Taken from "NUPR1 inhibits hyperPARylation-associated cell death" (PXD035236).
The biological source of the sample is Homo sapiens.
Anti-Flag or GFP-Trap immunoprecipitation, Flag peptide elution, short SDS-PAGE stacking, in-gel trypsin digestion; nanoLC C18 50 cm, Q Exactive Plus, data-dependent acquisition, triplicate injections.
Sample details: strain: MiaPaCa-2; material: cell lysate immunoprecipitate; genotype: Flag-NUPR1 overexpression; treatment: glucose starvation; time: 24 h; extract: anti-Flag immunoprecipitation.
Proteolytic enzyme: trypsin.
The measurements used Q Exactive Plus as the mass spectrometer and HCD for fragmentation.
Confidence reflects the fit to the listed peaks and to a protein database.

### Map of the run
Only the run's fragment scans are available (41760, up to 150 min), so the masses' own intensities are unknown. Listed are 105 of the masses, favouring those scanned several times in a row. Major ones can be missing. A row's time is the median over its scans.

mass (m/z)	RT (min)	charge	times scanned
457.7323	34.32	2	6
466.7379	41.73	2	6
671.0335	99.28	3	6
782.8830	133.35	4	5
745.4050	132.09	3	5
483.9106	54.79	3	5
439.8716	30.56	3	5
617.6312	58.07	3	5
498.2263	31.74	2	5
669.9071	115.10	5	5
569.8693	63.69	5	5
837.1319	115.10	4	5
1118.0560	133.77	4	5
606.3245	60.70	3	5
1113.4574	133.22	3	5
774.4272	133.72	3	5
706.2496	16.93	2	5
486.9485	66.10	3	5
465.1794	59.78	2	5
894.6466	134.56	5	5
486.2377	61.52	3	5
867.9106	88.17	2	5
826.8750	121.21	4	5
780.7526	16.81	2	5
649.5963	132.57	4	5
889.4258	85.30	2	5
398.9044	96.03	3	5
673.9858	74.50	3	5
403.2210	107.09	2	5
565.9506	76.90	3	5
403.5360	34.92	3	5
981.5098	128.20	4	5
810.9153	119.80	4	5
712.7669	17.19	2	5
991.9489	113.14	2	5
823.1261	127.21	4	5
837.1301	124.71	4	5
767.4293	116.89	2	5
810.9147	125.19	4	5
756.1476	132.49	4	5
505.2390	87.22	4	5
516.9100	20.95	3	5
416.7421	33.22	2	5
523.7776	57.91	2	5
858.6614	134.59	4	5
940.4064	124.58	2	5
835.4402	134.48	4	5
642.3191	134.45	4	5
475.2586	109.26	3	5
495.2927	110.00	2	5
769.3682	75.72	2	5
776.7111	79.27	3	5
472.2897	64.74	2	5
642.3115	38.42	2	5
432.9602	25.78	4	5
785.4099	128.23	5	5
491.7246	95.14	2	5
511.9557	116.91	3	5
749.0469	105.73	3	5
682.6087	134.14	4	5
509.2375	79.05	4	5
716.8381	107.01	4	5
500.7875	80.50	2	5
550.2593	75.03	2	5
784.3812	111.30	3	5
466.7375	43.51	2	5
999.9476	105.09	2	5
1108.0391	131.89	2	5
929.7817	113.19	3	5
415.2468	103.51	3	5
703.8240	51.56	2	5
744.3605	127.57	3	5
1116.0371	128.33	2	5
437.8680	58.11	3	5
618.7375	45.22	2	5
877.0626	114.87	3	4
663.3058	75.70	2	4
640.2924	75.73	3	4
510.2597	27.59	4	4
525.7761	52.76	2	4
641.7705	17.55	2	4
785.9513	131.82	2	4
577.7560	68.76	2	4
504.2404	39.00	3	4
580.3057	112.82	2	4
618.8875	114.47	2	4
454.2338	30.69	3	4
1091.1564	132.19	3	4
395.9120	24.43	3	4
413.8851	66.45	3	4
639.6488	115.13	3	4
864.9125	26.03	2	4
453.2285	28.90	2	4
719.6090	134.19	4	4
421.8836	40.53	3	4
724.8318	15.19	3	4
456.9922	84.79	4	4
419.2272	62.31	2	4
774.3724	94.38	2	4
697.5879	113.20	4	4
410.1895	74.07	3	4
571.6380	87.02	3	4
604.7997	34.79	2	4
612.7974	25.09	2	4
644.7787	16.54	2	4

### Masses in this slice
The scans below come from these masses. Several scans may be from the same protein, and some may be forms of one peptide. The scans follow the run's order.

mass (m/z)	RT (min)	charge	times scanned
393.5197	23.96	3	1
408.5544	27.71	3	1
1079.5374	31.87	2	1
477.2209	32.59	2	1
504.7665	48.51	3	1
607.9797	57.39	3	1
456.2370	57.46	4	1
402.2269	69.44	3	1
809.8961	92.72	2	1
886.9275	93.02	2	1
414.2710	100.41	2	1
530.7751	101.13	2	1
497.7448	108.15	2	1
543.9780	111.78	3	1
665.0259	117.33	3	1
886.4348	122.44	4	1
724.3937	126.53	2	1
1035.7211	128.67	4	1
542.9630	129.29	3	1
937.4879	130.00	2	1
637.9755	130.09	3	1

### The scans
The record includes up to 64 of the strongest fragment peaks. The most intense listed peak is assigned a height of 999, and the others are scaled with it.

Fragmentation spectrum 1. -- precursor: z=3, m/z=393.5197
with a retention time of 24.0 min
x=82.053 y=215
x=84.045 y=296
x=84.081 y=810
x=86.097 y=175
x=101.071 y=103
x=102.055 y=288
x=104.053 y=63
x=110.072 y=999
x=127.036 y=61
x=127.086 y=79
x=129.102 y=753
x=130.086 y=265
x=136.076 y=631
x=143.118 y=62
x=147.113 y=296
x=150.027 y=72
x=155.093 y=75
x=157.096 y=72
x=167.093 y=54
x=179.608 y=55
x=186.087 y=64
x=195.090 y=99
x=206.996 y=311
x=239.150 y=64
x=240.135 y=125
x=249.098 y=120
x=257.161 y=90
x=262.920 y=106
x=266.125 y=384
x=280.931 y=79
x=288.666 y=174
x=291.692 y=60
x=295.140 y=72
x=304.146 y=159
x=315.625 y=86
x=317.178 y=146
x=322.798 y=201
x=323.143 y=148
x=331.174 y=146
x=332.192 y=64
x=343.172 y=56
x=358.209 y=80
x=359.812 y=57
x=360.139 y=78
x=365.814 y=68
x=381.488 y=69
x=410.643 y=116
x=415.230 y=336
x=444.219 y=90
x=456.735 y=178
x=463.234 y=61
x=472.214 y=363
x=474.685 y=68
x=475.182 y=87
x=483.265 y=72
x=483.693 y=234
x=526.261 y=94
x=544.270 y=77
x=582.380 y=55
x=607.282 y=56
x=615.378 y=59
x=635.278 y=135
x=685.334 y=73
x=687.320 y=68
First choice: GREEYEGPNK [very strong, 99%]
Assigned peaks: Imm-E-H2O 84.045 | Imm-K-NH3 84.081 | Imm-E 102.055 | y1-H2O+ 129.102 | y1-NH3+ 130.086 | Imm-Y 136.076 | y1+ 147.113 | y3++ 179.608 | b3+ 343.172 | y3+ 358.209 | y4+ 415.230 | a4+ 444.219 | b4+ 472.214 | y5-H2O+ 526.261 | y5+ 544.270 | a5+ 607.282 | b5+ 635.278

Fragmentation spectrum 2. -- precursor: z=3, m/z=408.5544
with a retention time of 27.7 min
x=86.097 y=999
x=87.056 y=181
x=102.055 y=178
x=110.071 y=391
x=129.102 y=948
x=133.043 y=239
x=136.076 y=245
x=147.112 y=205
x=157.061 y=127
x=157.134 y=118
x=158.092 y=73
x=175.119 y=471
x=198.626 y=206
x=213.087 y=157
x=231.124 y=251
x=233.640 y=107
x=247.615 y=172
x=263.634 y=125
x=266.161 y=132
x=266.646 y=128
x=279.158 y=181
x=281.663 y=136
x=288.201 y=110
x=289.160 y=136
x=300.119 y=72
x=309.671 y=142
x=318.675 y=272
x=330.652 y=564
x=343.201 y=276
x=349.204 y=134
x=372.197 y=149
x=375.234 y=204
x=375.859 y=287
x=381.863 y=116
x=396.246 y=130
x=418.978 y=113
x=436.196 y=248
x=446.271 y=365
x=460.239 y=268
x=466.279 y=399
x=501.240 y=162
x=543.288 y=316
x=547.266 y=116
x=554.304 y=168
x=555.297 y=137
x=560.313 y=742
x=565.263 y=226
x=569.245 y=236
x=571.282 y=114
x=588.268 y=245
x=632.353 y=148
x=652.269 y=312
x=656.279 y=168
First choice: KHPDSVNASLR [very strong, 99%]
Assigned peaks: Imm-L/I 86.097 | Imm-N 87.056 | Imm-H 110.071 | y1-NH3+ 158.092 | y1+ 175.119 | b2+ 266.161 | y2+ 288.201 | PDS internal 300.119 | y3+ 375.234 | y4+ 446.271 | y5-NH3+ 543.288 | b5-H2O+ 547.266 | y5+ 560.313

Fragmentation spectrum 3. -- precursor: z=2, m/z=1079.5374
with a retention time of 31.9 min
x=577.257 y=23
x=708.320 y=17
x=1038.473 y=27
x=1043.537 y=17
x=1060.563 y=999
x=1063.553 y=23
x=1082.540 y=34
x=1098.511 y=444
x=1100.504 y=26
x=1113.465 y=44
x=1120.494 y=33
First choice: SLQDASRGDPAHAGLAELGHR [very weak, 25%]; alternatively something else [moderate, 75%]
Assigned peaks: y10-NH3+ 1043.537 | y10+ 1060.563 | b11+ 1098.511

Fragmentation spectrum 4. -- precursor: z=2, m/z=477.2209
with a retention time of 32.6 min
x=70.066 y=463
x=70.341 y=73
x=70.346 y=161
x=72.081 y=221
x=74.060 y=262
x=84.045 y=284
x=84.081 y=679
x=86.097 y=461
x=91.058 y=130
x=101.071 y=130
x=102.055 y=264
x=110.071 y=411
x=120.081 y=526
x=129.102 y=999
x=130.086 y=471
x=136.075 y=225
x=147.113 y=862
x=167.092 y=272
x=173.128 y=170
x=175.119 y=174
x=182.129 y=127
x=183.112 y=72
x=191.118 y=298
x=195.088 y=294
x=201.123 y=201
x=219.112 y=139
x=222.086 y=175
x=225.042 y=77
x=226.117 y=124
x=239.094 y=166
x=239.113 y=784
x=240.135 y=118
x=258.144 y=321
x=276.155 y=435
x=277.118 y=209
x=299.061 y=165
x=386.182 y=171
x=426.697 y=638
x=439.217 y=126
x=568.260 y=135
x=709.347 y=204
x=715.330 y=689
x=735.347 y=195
First choice: THFEYEK [very strong, 99%]
Assigned peaks: a1+ 74.060 | Imm-E-H2O 84.045 | Imm-K-NH3 84.081 | Imm-E 102.055 | Imm-H 110.071 | Imm-F 120.081 | y1-H2O+ 129.102 | y1-NH3+ 130.086 | Imm-Y 136.075 | y1+ 147.113 | b2+ 239.113 | y2-H2O+ 258.144 | y2+ 276.155 | FE internal 277.118 | b3+ 386.182 | y6++ 426.697 | y3+ 439.217 | y4+ 568.260 | y5+ 715.330

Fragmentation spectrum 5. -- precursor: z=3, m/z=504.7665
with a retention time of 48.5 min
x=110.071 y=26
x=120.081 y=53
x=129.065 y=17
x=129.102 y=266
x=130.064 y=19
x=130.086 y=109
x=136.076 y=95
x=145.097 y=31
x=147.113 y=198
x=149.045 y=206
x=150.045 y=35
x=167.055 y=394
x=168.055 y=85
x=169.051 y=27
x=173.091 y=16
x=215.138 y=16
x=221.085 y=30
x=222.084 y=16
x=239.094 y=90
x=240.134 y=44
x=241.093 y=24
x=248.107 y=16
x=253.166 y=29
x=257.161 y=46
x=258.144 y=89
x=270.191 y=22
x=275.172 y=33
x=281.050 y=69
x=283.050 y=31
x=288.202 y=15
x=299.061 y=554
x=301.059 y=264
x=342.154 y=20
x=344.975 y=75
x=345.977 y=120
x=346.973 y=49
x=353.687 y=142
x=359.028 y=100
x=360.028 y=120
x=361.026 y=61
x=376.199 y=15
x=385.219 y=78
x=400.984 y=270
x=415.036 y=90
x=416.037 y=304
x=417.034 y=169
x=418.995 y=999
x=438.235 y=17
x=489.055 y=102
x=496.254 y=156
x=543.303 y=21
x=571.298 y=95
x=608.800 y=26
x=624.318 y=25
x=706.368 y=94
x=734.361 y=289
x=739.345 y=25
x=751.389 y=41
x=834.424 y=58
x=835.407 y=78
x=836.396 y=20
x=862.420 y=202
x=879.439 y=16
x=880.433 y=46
First choice: no peptide assigned

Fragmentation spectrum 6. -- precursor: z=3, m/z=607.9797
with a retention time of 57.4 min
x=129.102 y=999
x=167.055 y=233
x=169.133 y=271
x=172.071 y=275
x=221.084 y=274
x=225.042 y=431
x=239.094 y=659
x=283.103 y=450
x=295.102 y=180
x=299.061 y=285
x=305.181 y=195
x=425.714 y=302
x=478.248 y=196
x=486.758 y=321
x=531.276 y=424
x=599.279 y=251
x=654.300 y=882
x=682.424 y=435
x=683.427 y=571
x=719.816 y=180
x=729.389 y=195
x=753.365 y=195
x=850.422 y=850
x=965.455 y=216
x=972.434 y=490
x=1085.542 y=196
First choice: KGSQTNLKDPVGVYC(+57.02)R [strong, 90%]
Assigned peaks: y7++ 425.714 | b9-NH3++ 478.248 | b9++ 486.758 | b6-NH3+ 599.279 | y5+ 654.300 | b7+ 729.389 | y6+ 753.365 | y7+ 850.422 | y8+ 965.455

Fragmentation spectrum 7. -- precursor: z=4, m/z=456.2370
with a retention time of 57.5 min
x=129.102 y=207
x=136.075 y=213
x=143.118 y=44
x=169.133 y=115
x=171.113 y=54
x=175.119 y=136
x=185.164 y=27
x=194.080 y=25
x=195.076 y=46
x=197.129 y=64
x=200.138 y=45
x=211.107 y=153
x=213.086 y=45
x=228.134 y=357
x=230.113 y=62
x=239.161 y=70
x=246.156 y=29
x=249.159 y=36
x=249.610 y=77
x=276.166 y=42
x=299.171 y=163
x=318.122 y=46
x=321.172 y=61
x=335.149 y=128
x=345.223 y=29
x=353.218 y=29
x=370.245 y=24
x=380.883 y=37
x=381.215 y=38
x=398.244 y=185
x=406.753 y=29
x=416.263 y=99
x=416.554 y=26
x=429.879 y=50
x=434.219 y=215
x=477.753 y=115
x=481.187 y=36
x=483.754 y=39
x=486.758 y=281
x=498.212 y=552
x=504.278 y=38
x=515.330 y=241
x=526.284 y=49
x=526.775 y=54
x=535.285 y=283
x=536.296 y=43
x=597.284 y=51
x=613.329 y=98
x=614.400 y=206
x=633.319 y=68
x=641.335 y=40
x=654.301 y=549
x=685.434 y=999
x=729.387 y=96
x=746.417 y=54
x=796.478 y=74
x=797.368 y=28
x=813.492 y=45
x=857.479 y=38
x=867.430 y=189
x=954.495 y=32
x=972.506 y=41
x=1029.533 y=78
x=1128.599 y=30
Same neutral mass as scan 6, at another charge and at about the same time. Recurring here: scan 6's b7+, b9++ and y5+.
First choice: KGSQTNLKDPVGVYC(+57.02)R [very strong, 99%]
Assigned peaks: Imm-Y 136.075 | y1+ 175.119 | y3++ 249.610 | y2-NH3+ 318.122 | y2+ 335.149 | PVGV internal 353.218 | b9-H2O++ 477.753 | y3-NH3+ 481.187 | b9++ 486.758 | y3+ 498.212 | b10-H2O++ 526.284 | b10-NH3++ 526.775 | b10++ 535.285 | y4+ 597.284 | b12++ 613.329 | y5+ 654.301 | b7+ 729.387 | b8+ 857.479 | b9-H2O+ 954.495 | b9+ 972.506
Likely interfering peptide: VQAVVAVAR (2+), giving b2+ 228.134 | y2+ 246.156 | b3+ 299.171 | y3+ 345.223 | y4+ 416.263 | y5+ 515.330 | y6+ 614.400 | y7+ 685.434 | y8+ 813.492

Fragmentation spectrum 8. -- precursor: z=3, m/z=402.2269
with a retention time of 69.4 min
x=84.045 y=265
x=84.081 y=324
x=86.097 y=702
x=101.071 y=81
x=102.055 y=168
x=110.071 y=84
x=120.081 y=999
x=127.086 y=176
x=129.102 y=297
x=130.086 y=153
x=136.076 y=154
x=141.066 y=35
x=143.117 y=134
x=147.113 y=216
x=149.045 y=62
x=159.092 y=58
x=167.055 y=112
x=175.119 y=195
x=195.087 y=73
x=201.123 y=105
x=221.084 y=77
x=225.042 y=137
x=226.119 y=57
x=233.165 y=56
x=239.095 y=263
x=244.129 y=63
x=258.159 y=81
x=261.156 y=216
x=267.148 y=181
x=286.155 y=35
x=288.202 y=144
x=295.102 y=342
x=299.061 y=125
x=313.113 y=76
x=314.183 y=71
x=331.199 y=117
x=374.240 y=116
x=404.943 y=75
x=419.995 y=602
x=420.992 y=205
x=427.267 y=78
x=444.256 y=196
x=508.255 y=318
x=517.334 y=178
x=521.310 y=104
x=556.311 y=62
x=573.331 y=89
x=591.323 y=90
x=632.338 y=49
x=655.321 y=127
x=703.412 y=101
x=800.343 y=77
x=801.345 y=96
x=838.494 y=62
First choice: KQGLEQFINK [very strong, 98%]
Assigned peaks: Imm-E-H2O 84.045 | Imm-K-NH3 84.081 | Imm-L/I 86.097 | Imm-Q 101.071 | Imm-E 102.055 | b2-H2O++ 120.081 | y1-H2O+ 129.102 | y1-NH3+ 130.086 | y1+ 147.113 | y2-NH3+ 244.129 | y2+ 261.156 | b3+ 314.183 | y3+ 374.240 | b4+ 427.267 | y4+ 521.310 | b5+ 556.311 | y5-NH3+ 632.338

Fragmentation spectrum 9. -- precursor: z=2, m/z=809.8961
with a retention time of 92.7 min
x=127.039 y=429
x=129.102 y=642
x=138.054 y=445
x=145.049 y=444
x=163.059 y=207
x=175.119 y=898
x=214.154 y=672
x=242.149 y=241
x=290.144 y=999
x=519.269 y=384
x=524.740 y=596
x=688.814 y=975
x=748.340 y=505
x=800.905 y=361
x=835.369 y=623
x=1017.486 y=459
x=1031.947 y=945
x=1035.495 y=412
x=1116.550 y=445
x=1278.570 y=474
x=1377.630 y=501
First choice: QIVDQSLSGGDLAC(+57.02)R [very strong, 99%]
Assigned peaks: y1+ 175.119 | a2+ 214.154 | b2+ 242.149 | y4+ 519.269 | y7+ 748.340 | y8+ 835.369 | y10+ 1035.495 | y12+ 1278.570 | y13+ 1377.630

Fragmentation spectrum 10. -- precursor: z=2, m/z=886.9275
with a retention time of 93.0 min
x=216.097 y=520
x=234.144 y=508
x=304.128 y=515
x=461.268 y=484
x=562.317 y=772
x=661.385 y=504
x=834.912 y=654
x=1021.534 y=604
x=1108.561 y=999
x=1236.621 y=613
First choice: SSFSQQSTC(+57.02)VVTNLSK [strong, 90%]
Assigned peaks: SQ internal 216.097 | y2+ 234.144 | b3-H2O+ 304.128 | y4+ 461.268 | y5+ 562.317 | y6+ 661.385 | y9+ 1021.534 | y10+ 1108.561 | y11+ 1236.621

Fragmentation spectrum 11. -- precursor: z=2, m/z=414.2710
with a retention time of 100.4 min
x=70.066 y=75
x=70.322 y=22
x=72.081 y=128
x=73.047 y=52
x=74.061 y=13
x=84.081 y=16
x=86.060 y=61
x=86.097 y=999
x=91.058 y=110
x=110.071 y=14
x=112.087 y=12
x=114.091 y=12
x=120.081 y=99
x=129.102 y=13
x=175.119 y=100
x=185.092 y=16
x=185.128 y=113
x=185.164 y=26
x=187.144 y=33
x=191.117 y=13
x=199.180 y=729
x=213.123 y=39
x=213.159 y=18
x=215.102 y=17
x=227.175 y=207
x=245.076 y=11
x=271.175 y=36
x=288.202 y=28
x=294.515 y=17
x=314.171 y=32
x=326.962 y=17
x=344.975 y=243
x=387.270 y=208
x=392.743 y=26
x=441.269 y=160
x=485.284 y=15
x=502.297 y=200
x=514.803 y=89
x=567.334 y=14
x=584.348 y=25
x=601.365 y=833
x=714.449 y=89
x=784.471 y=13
First choice: LIVDVIR [very strong, 99%]
Assigned peaks: Imm-V 72.081 | Imm-L/I 86.097 | Imm-R-NH3 112.087 | y1+ 175.119 | IV-CO internal 185.164 | a2+ 199.180 | IV internal 213.159 | VD internal 215.102 | b2+ 227.175 | y2-NH3+ 271.175 | y2+ 288.202 | VDV internal 314.171 | y3+ 387.270 | b4+ 441.269 | y4+ 502.297 | y5+ 601.365 | y6+ 714.449

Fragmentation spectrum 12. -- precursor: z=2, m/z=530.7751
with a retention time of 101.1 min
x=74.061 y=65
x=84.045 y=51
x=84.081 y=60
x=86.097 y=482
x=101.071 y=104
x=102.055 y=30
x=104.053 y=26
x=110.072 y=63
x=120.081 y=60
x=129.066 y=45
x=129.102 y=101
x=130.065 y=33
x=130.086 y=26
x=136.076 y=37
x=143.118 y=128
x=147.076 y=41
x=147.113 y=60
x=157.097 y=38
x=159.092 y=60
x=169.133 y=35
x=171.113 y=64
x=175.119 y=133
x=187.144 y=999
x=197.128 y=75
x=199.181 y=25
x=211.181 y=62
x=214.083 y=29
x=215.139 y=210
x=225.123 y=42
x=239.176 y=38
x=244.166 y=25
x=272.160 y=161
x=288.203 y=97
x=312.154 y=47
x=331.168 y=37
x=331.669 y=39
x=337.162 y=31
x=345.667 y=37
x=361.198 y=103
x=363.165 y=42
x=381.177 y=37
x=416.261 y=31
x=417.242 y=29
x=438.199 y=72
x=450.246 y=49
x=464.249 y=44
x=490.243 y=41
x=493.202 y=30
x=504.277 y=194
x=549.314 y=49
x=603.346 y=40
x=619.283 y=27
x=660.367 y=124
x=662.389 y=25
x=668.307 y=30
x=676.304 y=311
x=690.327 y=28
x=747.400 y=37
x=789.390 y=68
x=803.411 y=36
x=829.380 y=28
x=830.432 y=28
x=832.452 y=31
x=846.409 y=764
First choice: TLGLGEEWR [very strong, 99%]
Assigned peaks: a1+ 74.061 | Imm-E-H2O 84.045 | Imm-L/I 86.097 | Imm-E 102.055 | LG-CO internal 143.118 | Imm-W 159.092 | LG internal 171.113 | y1+ 175.119 | a2+ 187.144 | b2-H2O+ 197.128 | b2+ 215.139 | a3+ 244.166 | b3+ 272.160 | y2+ 361.198 | y3+ 490.243 | y4+ 619.283 | y5+ 676.304 | y6+ 789.390 | y7-NH3+ 829.380 | y7+ 846.409

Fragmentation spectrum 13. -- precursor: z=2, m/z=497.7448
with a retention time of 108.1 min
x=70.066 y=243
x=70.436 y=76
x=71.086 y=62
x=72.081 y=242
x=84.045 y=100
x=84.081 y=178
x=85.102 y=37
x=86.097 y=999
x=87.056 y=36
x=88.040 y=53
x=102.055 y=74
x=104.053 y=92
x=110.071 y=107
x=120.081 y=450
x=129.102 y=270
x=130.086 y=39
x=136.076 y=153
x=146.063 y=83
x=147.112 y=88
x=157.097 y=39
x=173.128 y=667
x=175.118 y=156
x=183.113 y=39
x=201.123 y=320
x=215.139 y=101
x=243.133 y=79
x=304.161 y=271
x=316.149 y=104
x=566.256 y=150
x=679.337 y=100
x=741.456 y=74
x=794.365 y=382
First choice: SLDIFDER [very strong, 99%]
Assigned peaks: Imm-E-H2O 84.045 | Imm-L/I 86.097 | Imm-D 88.040 | Imm-E 102.055 | Imm-F 120.081 | a2+ 173.128 | y1+ 175.118 | b2-H2O+ 183.113 | b2+ 201.123 | y2+ 304.161 | b3+ 316.149 | y4+ 566.256 | y5+ 679.337 | y6+ 794.365

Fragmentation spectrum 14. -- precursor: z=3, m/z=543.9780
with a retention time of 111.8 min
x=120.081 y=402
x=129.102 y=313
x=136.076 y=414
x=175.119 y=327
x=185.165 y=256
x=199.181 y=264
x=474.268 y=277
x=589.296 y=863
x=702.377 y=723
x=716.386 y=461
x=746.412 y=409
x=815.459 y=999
First choice: KATSQSLVILDELGR [strong, 90%]
Assigned peaks: y1+ 175.119 | y4+ 474.268 | y5+ 589.296 | y6+ 702.377 | b7+ 716.386 | b8+ 815.459

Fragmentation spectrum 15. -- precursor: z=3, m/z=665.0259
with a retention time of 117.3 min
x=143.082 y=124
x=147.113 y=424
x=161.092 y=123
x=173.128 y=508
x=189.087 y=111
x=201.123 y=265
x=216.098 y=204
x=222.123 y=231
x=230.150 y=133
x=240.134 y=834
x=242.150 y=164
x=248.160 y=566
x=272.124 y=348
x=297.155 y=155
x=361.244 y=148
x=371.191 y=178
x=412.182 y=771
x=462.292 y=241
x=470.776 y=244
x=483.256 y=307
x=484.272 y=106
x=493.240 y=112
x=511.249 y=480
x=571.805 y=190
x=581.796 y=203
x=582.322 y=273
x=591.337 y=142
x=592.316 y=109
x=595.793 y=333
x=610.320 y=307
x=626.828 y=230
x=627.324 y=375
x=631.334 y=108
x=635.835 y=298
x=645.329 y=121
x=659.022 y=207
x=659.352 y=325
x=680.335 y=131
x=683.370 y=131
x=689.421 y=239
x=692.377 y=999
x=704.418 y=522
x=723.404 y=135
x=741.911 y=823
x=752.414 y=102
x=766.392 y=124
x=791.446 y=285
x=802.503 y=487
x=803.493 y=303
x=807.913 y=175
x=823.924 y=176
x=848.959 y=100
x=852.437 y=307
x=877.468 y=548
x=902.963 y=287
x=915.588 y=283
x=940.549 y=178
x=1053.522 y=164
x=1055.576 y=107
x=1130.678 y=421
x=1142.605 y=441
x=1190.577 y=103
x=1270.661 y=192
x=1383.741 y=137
First choice: (-17.03)-QKGDVVLQSDHVIETLTK [very strong, 99%]
Assigned peaks: y1+ 147.113 | QS internal 216.098 | b2-H2O+ 222.123 | y2-H2O+ 230.150 | b2+ 240.134 | LQ internal 242.150 | y2+ 248.160 | GDV internal 272.124 | b3+ 297.155 | y3+ 361.244 | GDVV internal 371.191 | b4+ 412.182 | y4+ 462.292 | y8++ 470.776 | a5+ 483.256 | b5-H2O+ 493.240 | b5+ 511.249 | y10++ 571.805 | a6+ 582.322 | y5+ 591.337 | b11++ 595.793 | b6+ 610.320 | y11-H2O++ 626.828 | y11-NH3++ 627.324 | y11++ 635.835 | b12++ 645.329 | precursor-H2O+++ 659.022 | precursor-NH3+++ 659.352 | y12-H2O++ 683.370 | y12++ 692.377 | y6+ 704.418 | b7+ 723.404 | y13++ 741.911 | b14++ 766.392 | y14++ 791.446 | y7+ 803.493 | b15-H2O++ 807.913 | y15++ 848.959 | y16++ 877.468 | y8+ 940.549 | b10+ 1053.522 | y9+ 1055.576 | y10+ 1142.605 | b11+ 1190.577 | y11+ 1270.661 | y12+ 1383.741

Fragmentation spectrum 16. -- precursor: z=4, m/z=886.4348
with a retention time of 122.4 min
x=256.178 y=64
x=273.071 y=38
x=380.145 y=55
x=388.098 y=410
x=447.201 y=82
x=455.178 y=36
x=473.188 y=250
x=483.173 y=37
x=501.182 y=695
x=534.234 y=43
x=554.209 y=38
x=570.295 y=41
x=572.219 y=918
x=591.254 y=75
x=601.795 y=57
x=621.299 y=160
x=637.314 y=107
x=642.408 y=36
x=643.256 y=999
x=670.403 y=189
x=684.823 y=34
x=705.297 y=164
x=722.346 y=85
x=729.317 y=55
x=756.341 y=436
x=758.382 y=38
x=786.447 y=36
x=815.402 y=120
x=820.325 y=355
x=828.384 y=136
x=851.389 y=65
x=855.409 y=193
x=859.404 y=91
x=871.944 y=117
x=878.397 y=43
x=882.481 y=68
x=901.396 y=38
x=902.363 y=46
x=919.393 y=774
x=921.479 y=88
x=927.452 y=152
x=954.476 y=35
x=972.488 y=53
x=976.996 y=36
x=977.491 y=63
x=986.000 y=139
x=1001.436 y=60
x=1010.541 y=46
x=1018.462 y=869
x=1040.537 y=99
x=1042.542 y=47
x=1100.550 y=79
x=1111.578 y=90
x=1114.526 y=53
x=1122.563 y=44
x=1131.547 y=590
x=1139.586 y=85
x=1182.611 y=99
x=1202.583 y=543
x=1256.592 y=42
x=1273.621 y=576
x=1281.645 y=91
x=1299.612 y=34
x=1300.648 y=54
First choice: VRPLGFPDQEC(+57.02)C(+57.02)IEVINNTTVQLHTPEGYR [very strong, 99%]
Assigned peaks: b2+ 256.178 | b10++ 570.295 | y5+ 621.299 | a6+ 642.408 | b6+ 670.403 | y6+ 722.346 | y13++ 758.382 | y14++ 815.402 | b14++ 851.389 | y7+ 859.404 | y15++ 871.944 | b8+ 882.481 | y16++ 921.479 | y8-H2O+ 954.476 | y8+ 972.488 | y17-H2O++ 976.996 | y17-NH3++ 977.491 | y17++ 986.000 | b9+ 1010.541 | y18++ 1042.542 | y9+ 1100.550 | y19++ 1122.563 | b10+ 1139.586 | y20++ 1202.583 | b11+ 1299.612

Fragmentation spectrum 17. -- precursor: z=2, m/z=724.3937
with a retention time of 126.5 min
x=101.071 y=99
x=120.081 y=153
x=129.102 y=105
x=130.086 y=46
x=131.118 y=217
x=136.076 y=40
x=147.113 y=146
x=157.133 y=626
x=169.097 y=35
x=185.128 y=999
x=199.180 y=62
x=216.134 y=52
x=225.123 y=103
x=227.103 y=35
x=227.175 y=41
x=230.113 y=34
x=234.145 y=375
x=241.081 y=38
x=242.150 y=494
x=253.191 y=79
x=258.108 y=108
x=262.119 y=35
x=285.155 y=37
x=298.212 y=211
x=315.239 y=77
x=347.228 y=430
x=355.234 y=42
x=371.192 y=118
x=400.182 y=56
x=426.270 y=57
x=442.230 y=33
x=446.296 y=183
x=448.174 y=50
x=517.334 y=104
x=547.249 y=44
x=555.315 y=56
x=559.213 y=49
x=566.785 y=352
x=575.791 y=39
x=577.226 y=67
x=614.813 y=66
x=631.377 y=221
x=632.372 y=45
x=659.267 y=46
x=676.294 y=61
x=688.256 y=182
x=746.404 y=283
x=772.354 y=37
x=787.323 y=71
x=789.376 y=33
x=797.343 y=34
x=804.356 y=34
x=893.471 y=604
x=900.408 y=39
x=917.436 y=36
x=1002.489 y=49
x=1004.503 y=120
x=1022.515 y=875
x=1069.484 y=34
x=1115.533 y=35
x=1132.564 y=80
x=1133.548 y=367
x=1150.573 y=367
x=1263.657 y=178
First choice: ALLQEFDNAVLSK [very strong, 99%]
Assigned peaks: Imm-Q 101.071 | Imm-F 120.081 | y1-H2O+ 129.102 | y1-NH3+ 130.086 | y1+ 147.113 | a2+ 157.133 | b2+ 185.128 | LL-CO internal 199.180 | y2-H2O+ 216.134 | LL internal 227.175 | QE-CO internal 230.113 | y2+ 234.145 | LQ internal 242.150 | QE internal 258.108 | NAV internal 285.155 | b3+ 298.212 | y3+ 347.228 | LLQ internal 355.234 | LQE internal 371.192 | DNAV internal 400.182 | b4+ 426.270 | y4+ 446.296 | y5+ 517.334 | b5+ 555.315 | y10-H2O++ 566.785 | y10++ 575.791 | y6+ 631.377 | y7+ 746.404 | y8+ 893.471 | b9+ 1002.489 | y9-H2O+ 1004.503 | y9+ 1022.515 | y10-H2O+ 1132.564 | y10-NH3+ 1133.548 | y10+ 1150.573 | y11+ 1263.657

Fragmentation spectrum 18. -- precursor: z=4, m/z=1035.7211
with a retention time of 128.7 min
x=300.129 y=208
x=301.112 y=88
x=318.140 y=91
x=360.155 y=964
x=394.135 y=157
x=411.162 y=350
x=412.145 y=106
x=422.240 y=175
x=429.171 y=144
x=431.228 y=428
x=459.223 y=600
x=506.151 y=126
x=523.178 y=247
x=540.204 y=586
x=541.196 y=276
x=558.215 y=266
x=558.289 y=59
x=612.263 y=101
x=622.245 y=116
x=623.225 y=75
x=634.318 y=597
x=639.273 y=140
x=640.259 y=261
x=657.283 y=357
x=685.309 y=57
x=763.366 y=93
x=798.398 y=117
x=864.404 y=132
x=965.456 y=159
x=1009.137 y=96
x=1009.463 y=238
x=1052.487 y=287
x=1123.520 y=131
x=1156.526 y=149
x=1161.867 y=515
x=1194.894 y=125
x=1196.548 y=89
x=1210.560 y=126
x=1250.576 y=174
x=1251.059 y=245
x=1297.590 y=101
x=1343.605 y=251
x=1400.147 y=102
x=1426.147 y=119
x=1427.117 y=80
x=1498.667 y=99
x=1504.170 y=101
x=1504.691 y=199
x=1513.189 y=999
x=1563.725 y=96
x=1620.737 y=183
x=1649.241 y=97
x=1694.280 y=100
First choice: EGNQEVPFDVPELWYEDEKHSLNSSSASTTEPDFQK [very strong, 99%]
Assigned peaks: GNQ internal 300.129 | b3+ 301.112 | PFD internal 360.155 | b4-H2O+ 411.162 | b4-NH3+ 412.145 | y3+ 422.240 | b4+ 429.171 | VPFD internal 459.223 | b5-H2O+ 540.204 | b5-NH3+ 541.196 | b5+ 558.215 | y5+ 634.318 | b6-H2O+ 639.273 | b6-NH3+ 640.259 | b6+ 657.283 | y6+ 763.366 | y7+ 864.404 | y8+ 965.456 | y26+++ 1009.137 | y26+++ isotope 1009.463 | y9+ 1052.487 | y10+ 1123.520 | y30+++ 1161.867 | y31+++ 1194.894 | y11+ 1210.560 | y22++ 1250.576 | y12+ 1297.590 | y23++ 1343.605 | y24++ 1400.147 | y14+ 1498.667 | y26-H2O++ 1504.170 | y26-NH3++ 1504.691 | y26++ 1513.189

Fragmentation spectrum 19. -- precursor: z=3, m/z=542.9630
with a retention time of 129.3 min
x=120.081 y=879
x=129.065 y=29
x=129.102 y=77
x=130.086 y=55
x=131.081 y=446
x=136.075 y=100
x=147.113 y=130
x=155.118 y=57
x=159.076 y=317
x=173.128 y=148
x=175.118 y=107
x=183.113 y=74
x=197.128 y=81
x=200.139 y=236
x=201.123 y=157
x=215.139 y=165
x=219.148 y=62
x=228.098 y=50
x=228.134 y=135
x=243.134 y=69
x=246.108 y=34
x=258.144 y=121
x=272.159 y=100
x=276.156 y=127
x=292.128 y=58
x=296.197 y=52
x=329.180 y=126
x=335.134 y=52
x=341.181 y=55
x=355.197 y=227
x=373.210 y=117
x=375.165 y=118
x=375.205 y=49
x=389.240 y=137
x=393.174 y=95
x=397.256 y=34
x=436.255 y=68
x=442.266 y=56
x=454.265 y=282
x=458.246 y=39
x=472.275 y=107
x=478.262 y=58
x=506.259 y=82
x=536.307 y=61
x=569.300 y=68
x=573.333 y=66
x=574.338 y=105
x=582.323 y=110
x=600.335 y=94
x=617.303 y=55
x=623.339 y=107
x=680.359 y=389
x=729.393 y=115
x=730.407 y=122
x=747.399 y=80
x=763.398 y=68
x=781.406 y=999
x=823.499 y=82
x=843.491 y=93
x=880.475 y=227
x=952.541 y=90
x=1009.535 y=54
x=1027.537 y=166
First choice: SALTVQFVTGSFIEK [very strong, 99%]
Assigned peaks: Imm-F 120.081 | y1-H2O+ 129.102 | y1-NH3+ 130.086 | a2+ 131.081 | y1+ 147.113 | b2+ 159.076 | TV-CO internal 173.128 | TV-H2O internal 183.113 | LT-H2O internal 197.128 | VQ-CO internal 200.139 | TV internal 201.123 | LT internal 215.139 | TGS-H2O internal 228.098 | VQ internal 228.134 | IE internal 243.134 | TGS internal 246.108 | y2-H2O+ 258.144 | b3+ 272.159 | y2+ 276.156 | GSF internal 292.128 | TVQ internal 329.180 | b4-H2O+ 355.197 | b4+ 373.210 | VQF internal 375.205 | y3+ 389.240 | TGSF internal 393.174 | LTVQ internal 442.266 | b5-H2O+ 454.265 | b5+ 472.275 | y4+ 536.307 | y10-H2O++ 569.300 | b6-H2O+ 582.323 | b6+ 600.335 | y5+ 623.339 | y6+ 680.359 | b7-H2O+ 729.393 | b7+ 747.399 | y7-H2O+ 763.398 | y7+ 781.406 | y8+ 880.475 | y9-H2O+ 1009.535 | y9+ 1027.537

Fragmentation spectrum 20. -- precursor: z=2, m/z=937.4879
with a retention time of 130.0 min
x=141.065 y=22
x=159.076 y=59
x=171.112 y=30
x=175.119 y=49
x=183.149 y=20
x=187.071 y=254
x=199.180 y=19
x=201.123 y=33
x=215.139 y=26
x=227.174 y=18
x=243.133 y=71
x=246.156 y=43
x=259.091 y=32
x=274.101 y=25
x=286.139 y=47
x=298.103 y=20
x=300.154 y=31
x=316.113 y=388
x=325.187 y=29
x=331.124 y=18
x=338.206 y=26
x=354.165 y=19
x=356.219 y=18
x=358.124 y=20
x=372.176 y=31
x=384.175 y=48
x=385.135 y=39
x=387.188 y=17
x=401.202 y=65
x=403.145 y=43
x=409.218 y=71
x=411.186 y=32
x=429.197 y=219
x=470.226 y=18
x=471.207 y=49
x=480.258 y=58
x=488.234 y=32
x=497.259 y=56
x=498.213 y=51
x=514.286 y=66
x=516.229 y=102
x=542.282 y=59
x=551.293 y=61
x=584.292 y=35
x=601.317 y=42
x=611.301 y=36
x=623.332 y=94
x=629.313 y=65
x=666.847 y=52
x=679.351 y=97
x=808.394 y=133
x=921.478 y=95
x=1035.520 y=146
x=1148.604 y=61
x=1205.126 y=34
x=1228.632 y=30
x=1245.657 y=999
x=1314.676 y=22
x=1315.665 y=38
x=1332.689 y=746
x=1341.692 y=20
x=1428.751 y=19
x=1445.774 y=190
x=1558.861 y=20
First choice: GEELLSPLNLEQAAYAR [very strong, 99%]
Assigned peaks: a2+ 159.076 | y1+ 175.119 | b2+ 187.071 | LL-CO internal 199.180 | LS internal 201.123 | EL-CO internal 215.139 | LL internal 227.174 | EL internal 243.133 | y2+ 246.156 | EE internal 259.091 | b3-H2O+ 298.103 | b3+ 316.113 | PLN internal 325.187 | ELL-H2O internal 338.206 | EEL-H2O internal 354.165 | ELL internal 356.219 | EEL internal 372.176 | a4+ 401.202 | y3+ 409.218 | b4-H2O+ 411.186 | b4+ 429.197 | y4+ 480.258 | a5+ 514.286 | b5+ 542.282 | y5+ 551.293 | a6+ 601.317 | b6-H2O+ 611.301 | y11++ 623.332 | b6+ 629.313 | y12++ 666.847 | y6+ 679.351 | y7+ 808.394 | y8+ 921.478 | y9+ 1035.520 | y10+ 1148.604 | y11-NH3+ 1228.632 | y11+ 1245.657 | y12-H2O+ 1314.676 | y12-NH3+ 1315.665 | y12+ 1332.689 | y13-NH3+ 1428.751 | y13+ 1445.774 | y14+ 1558.861

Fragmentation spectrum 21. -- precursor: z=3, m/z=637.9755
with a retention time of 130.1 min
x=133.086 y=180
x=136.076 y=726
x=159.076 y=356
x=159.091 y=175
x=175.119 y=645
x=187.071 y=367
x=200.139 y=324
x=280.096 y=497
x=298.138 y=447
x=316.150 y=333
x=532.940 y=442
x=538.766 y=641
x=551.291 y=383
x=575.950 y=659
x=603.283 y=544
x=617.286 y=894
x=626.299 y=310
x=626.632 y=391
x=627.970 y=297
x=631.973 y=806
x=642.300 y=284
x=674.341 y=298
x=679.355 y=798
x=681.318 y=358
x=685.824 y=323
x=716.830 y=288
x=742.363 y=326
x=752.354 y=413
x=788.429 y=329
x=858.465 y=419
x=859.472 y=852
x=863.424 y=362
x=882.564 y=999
First choice: GEELLSPLNLEQAAYAR and a calcium ion in place of two protons (+37.947 Da), position not fixed by the fragments [weak, 40%]; alternatively something else [weak, 60%]
Assigned peaks: Imm-Y 136.076 | a2+ 159.076 | y1+ 175.119 | b2+ 187.071 | y14+++ 532.940 | y5+ 551.291 | y15+++ 575.950 | precursor-H2O+++ 631.973 | y11++ 642.300 | y6+ 679.355 | y12++ 685.824 | y13++ 742.363 | y15++ 863.424

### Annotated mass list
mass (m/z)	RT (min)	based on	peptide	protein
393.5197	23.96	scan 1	GREEYEGPNK	SFPQ
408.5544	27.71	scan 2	KHPDSVNASLR	ARHGAP11A
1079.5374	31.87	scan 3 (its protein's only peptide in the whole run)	SLQDASRGDPAHAGLAELGHR (only a guess)	PBXIP1, if the peptide is right (rests on one peptide)
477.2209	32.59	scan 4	THFEYEK	TJP1
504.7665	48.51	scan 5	unknown	-
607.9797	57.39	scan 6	KGSQTNLKDPVGVYC(+57.02)R	KIF23
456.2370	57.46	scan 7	KGSQTNLKDPVGVYC(+57.02)R	KIF23
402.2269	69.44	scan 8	KQGLEQFINK	SNX3
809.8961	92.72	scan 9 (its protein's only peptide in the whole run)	QIVDQSLSGGDLAC(+57.02)R	BEND3 (rests on one peptide)
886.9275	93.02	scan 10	SSFSQQSTC(+57.02)VVTNLSK	ARHGAP11A
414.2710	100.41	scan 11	LIVDVIR	IQGAP1
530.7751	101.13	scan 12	TLGLGEEWR	PLOD3
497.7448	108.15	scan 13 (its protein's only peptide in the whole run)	SLDIFDER	CCNYL1 (rests on one peptide)
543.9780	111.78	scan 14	KATSQSLVILDELGR	MSH3
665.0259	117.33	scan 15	(-17.03)-QKGDVVLQSDHVIETLTK	MYO1C
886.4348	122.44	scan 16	VRPLGFPDQEC(+57.02)C(+57.02)IEVINNTTVQLHTPEGYR	KIF23
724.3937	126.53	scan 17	ALLQEFDNAVLSK	KIF23
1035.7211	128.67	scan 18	EGNQEVPFDVPELWYEDEKHSLNSSSASTTEPDFQK	LRPPRC
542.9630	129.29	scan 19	SALTVQFVTGSFIEK	RAP2B
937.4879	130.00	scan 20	GEELLSPLNLEQAAYAR	MYO1C
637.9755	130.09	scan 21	GEELLSPLNLEQAAYAR with a calcium ion in place of two protons (+37.947 Da) (unlocalised) (only a guess)	MYO1C, if the peptide is right

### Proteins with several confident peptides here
- Scans 2 and 10: 2 peptides of Rho GTPase-activating protein 11A (ARHGAP11A, Q6P4F7). These scans cover residues 761-776 and 933-943 of its 1023 residues.
- Scans 6, 7, 16 and 17: 3 peptides of Kinesin-like protein KIF23 (KIF23, Q02241). These scans cover residues 16-61 and 524-536 of its 960 residues.
- Scans 15 and 20: 2 peptides of Unconventional myosin-Ic (MYO1C, O00159). These scans cover residues 362-378 and 988-1005 of its 1063 residues. Scan 21 may belong here too.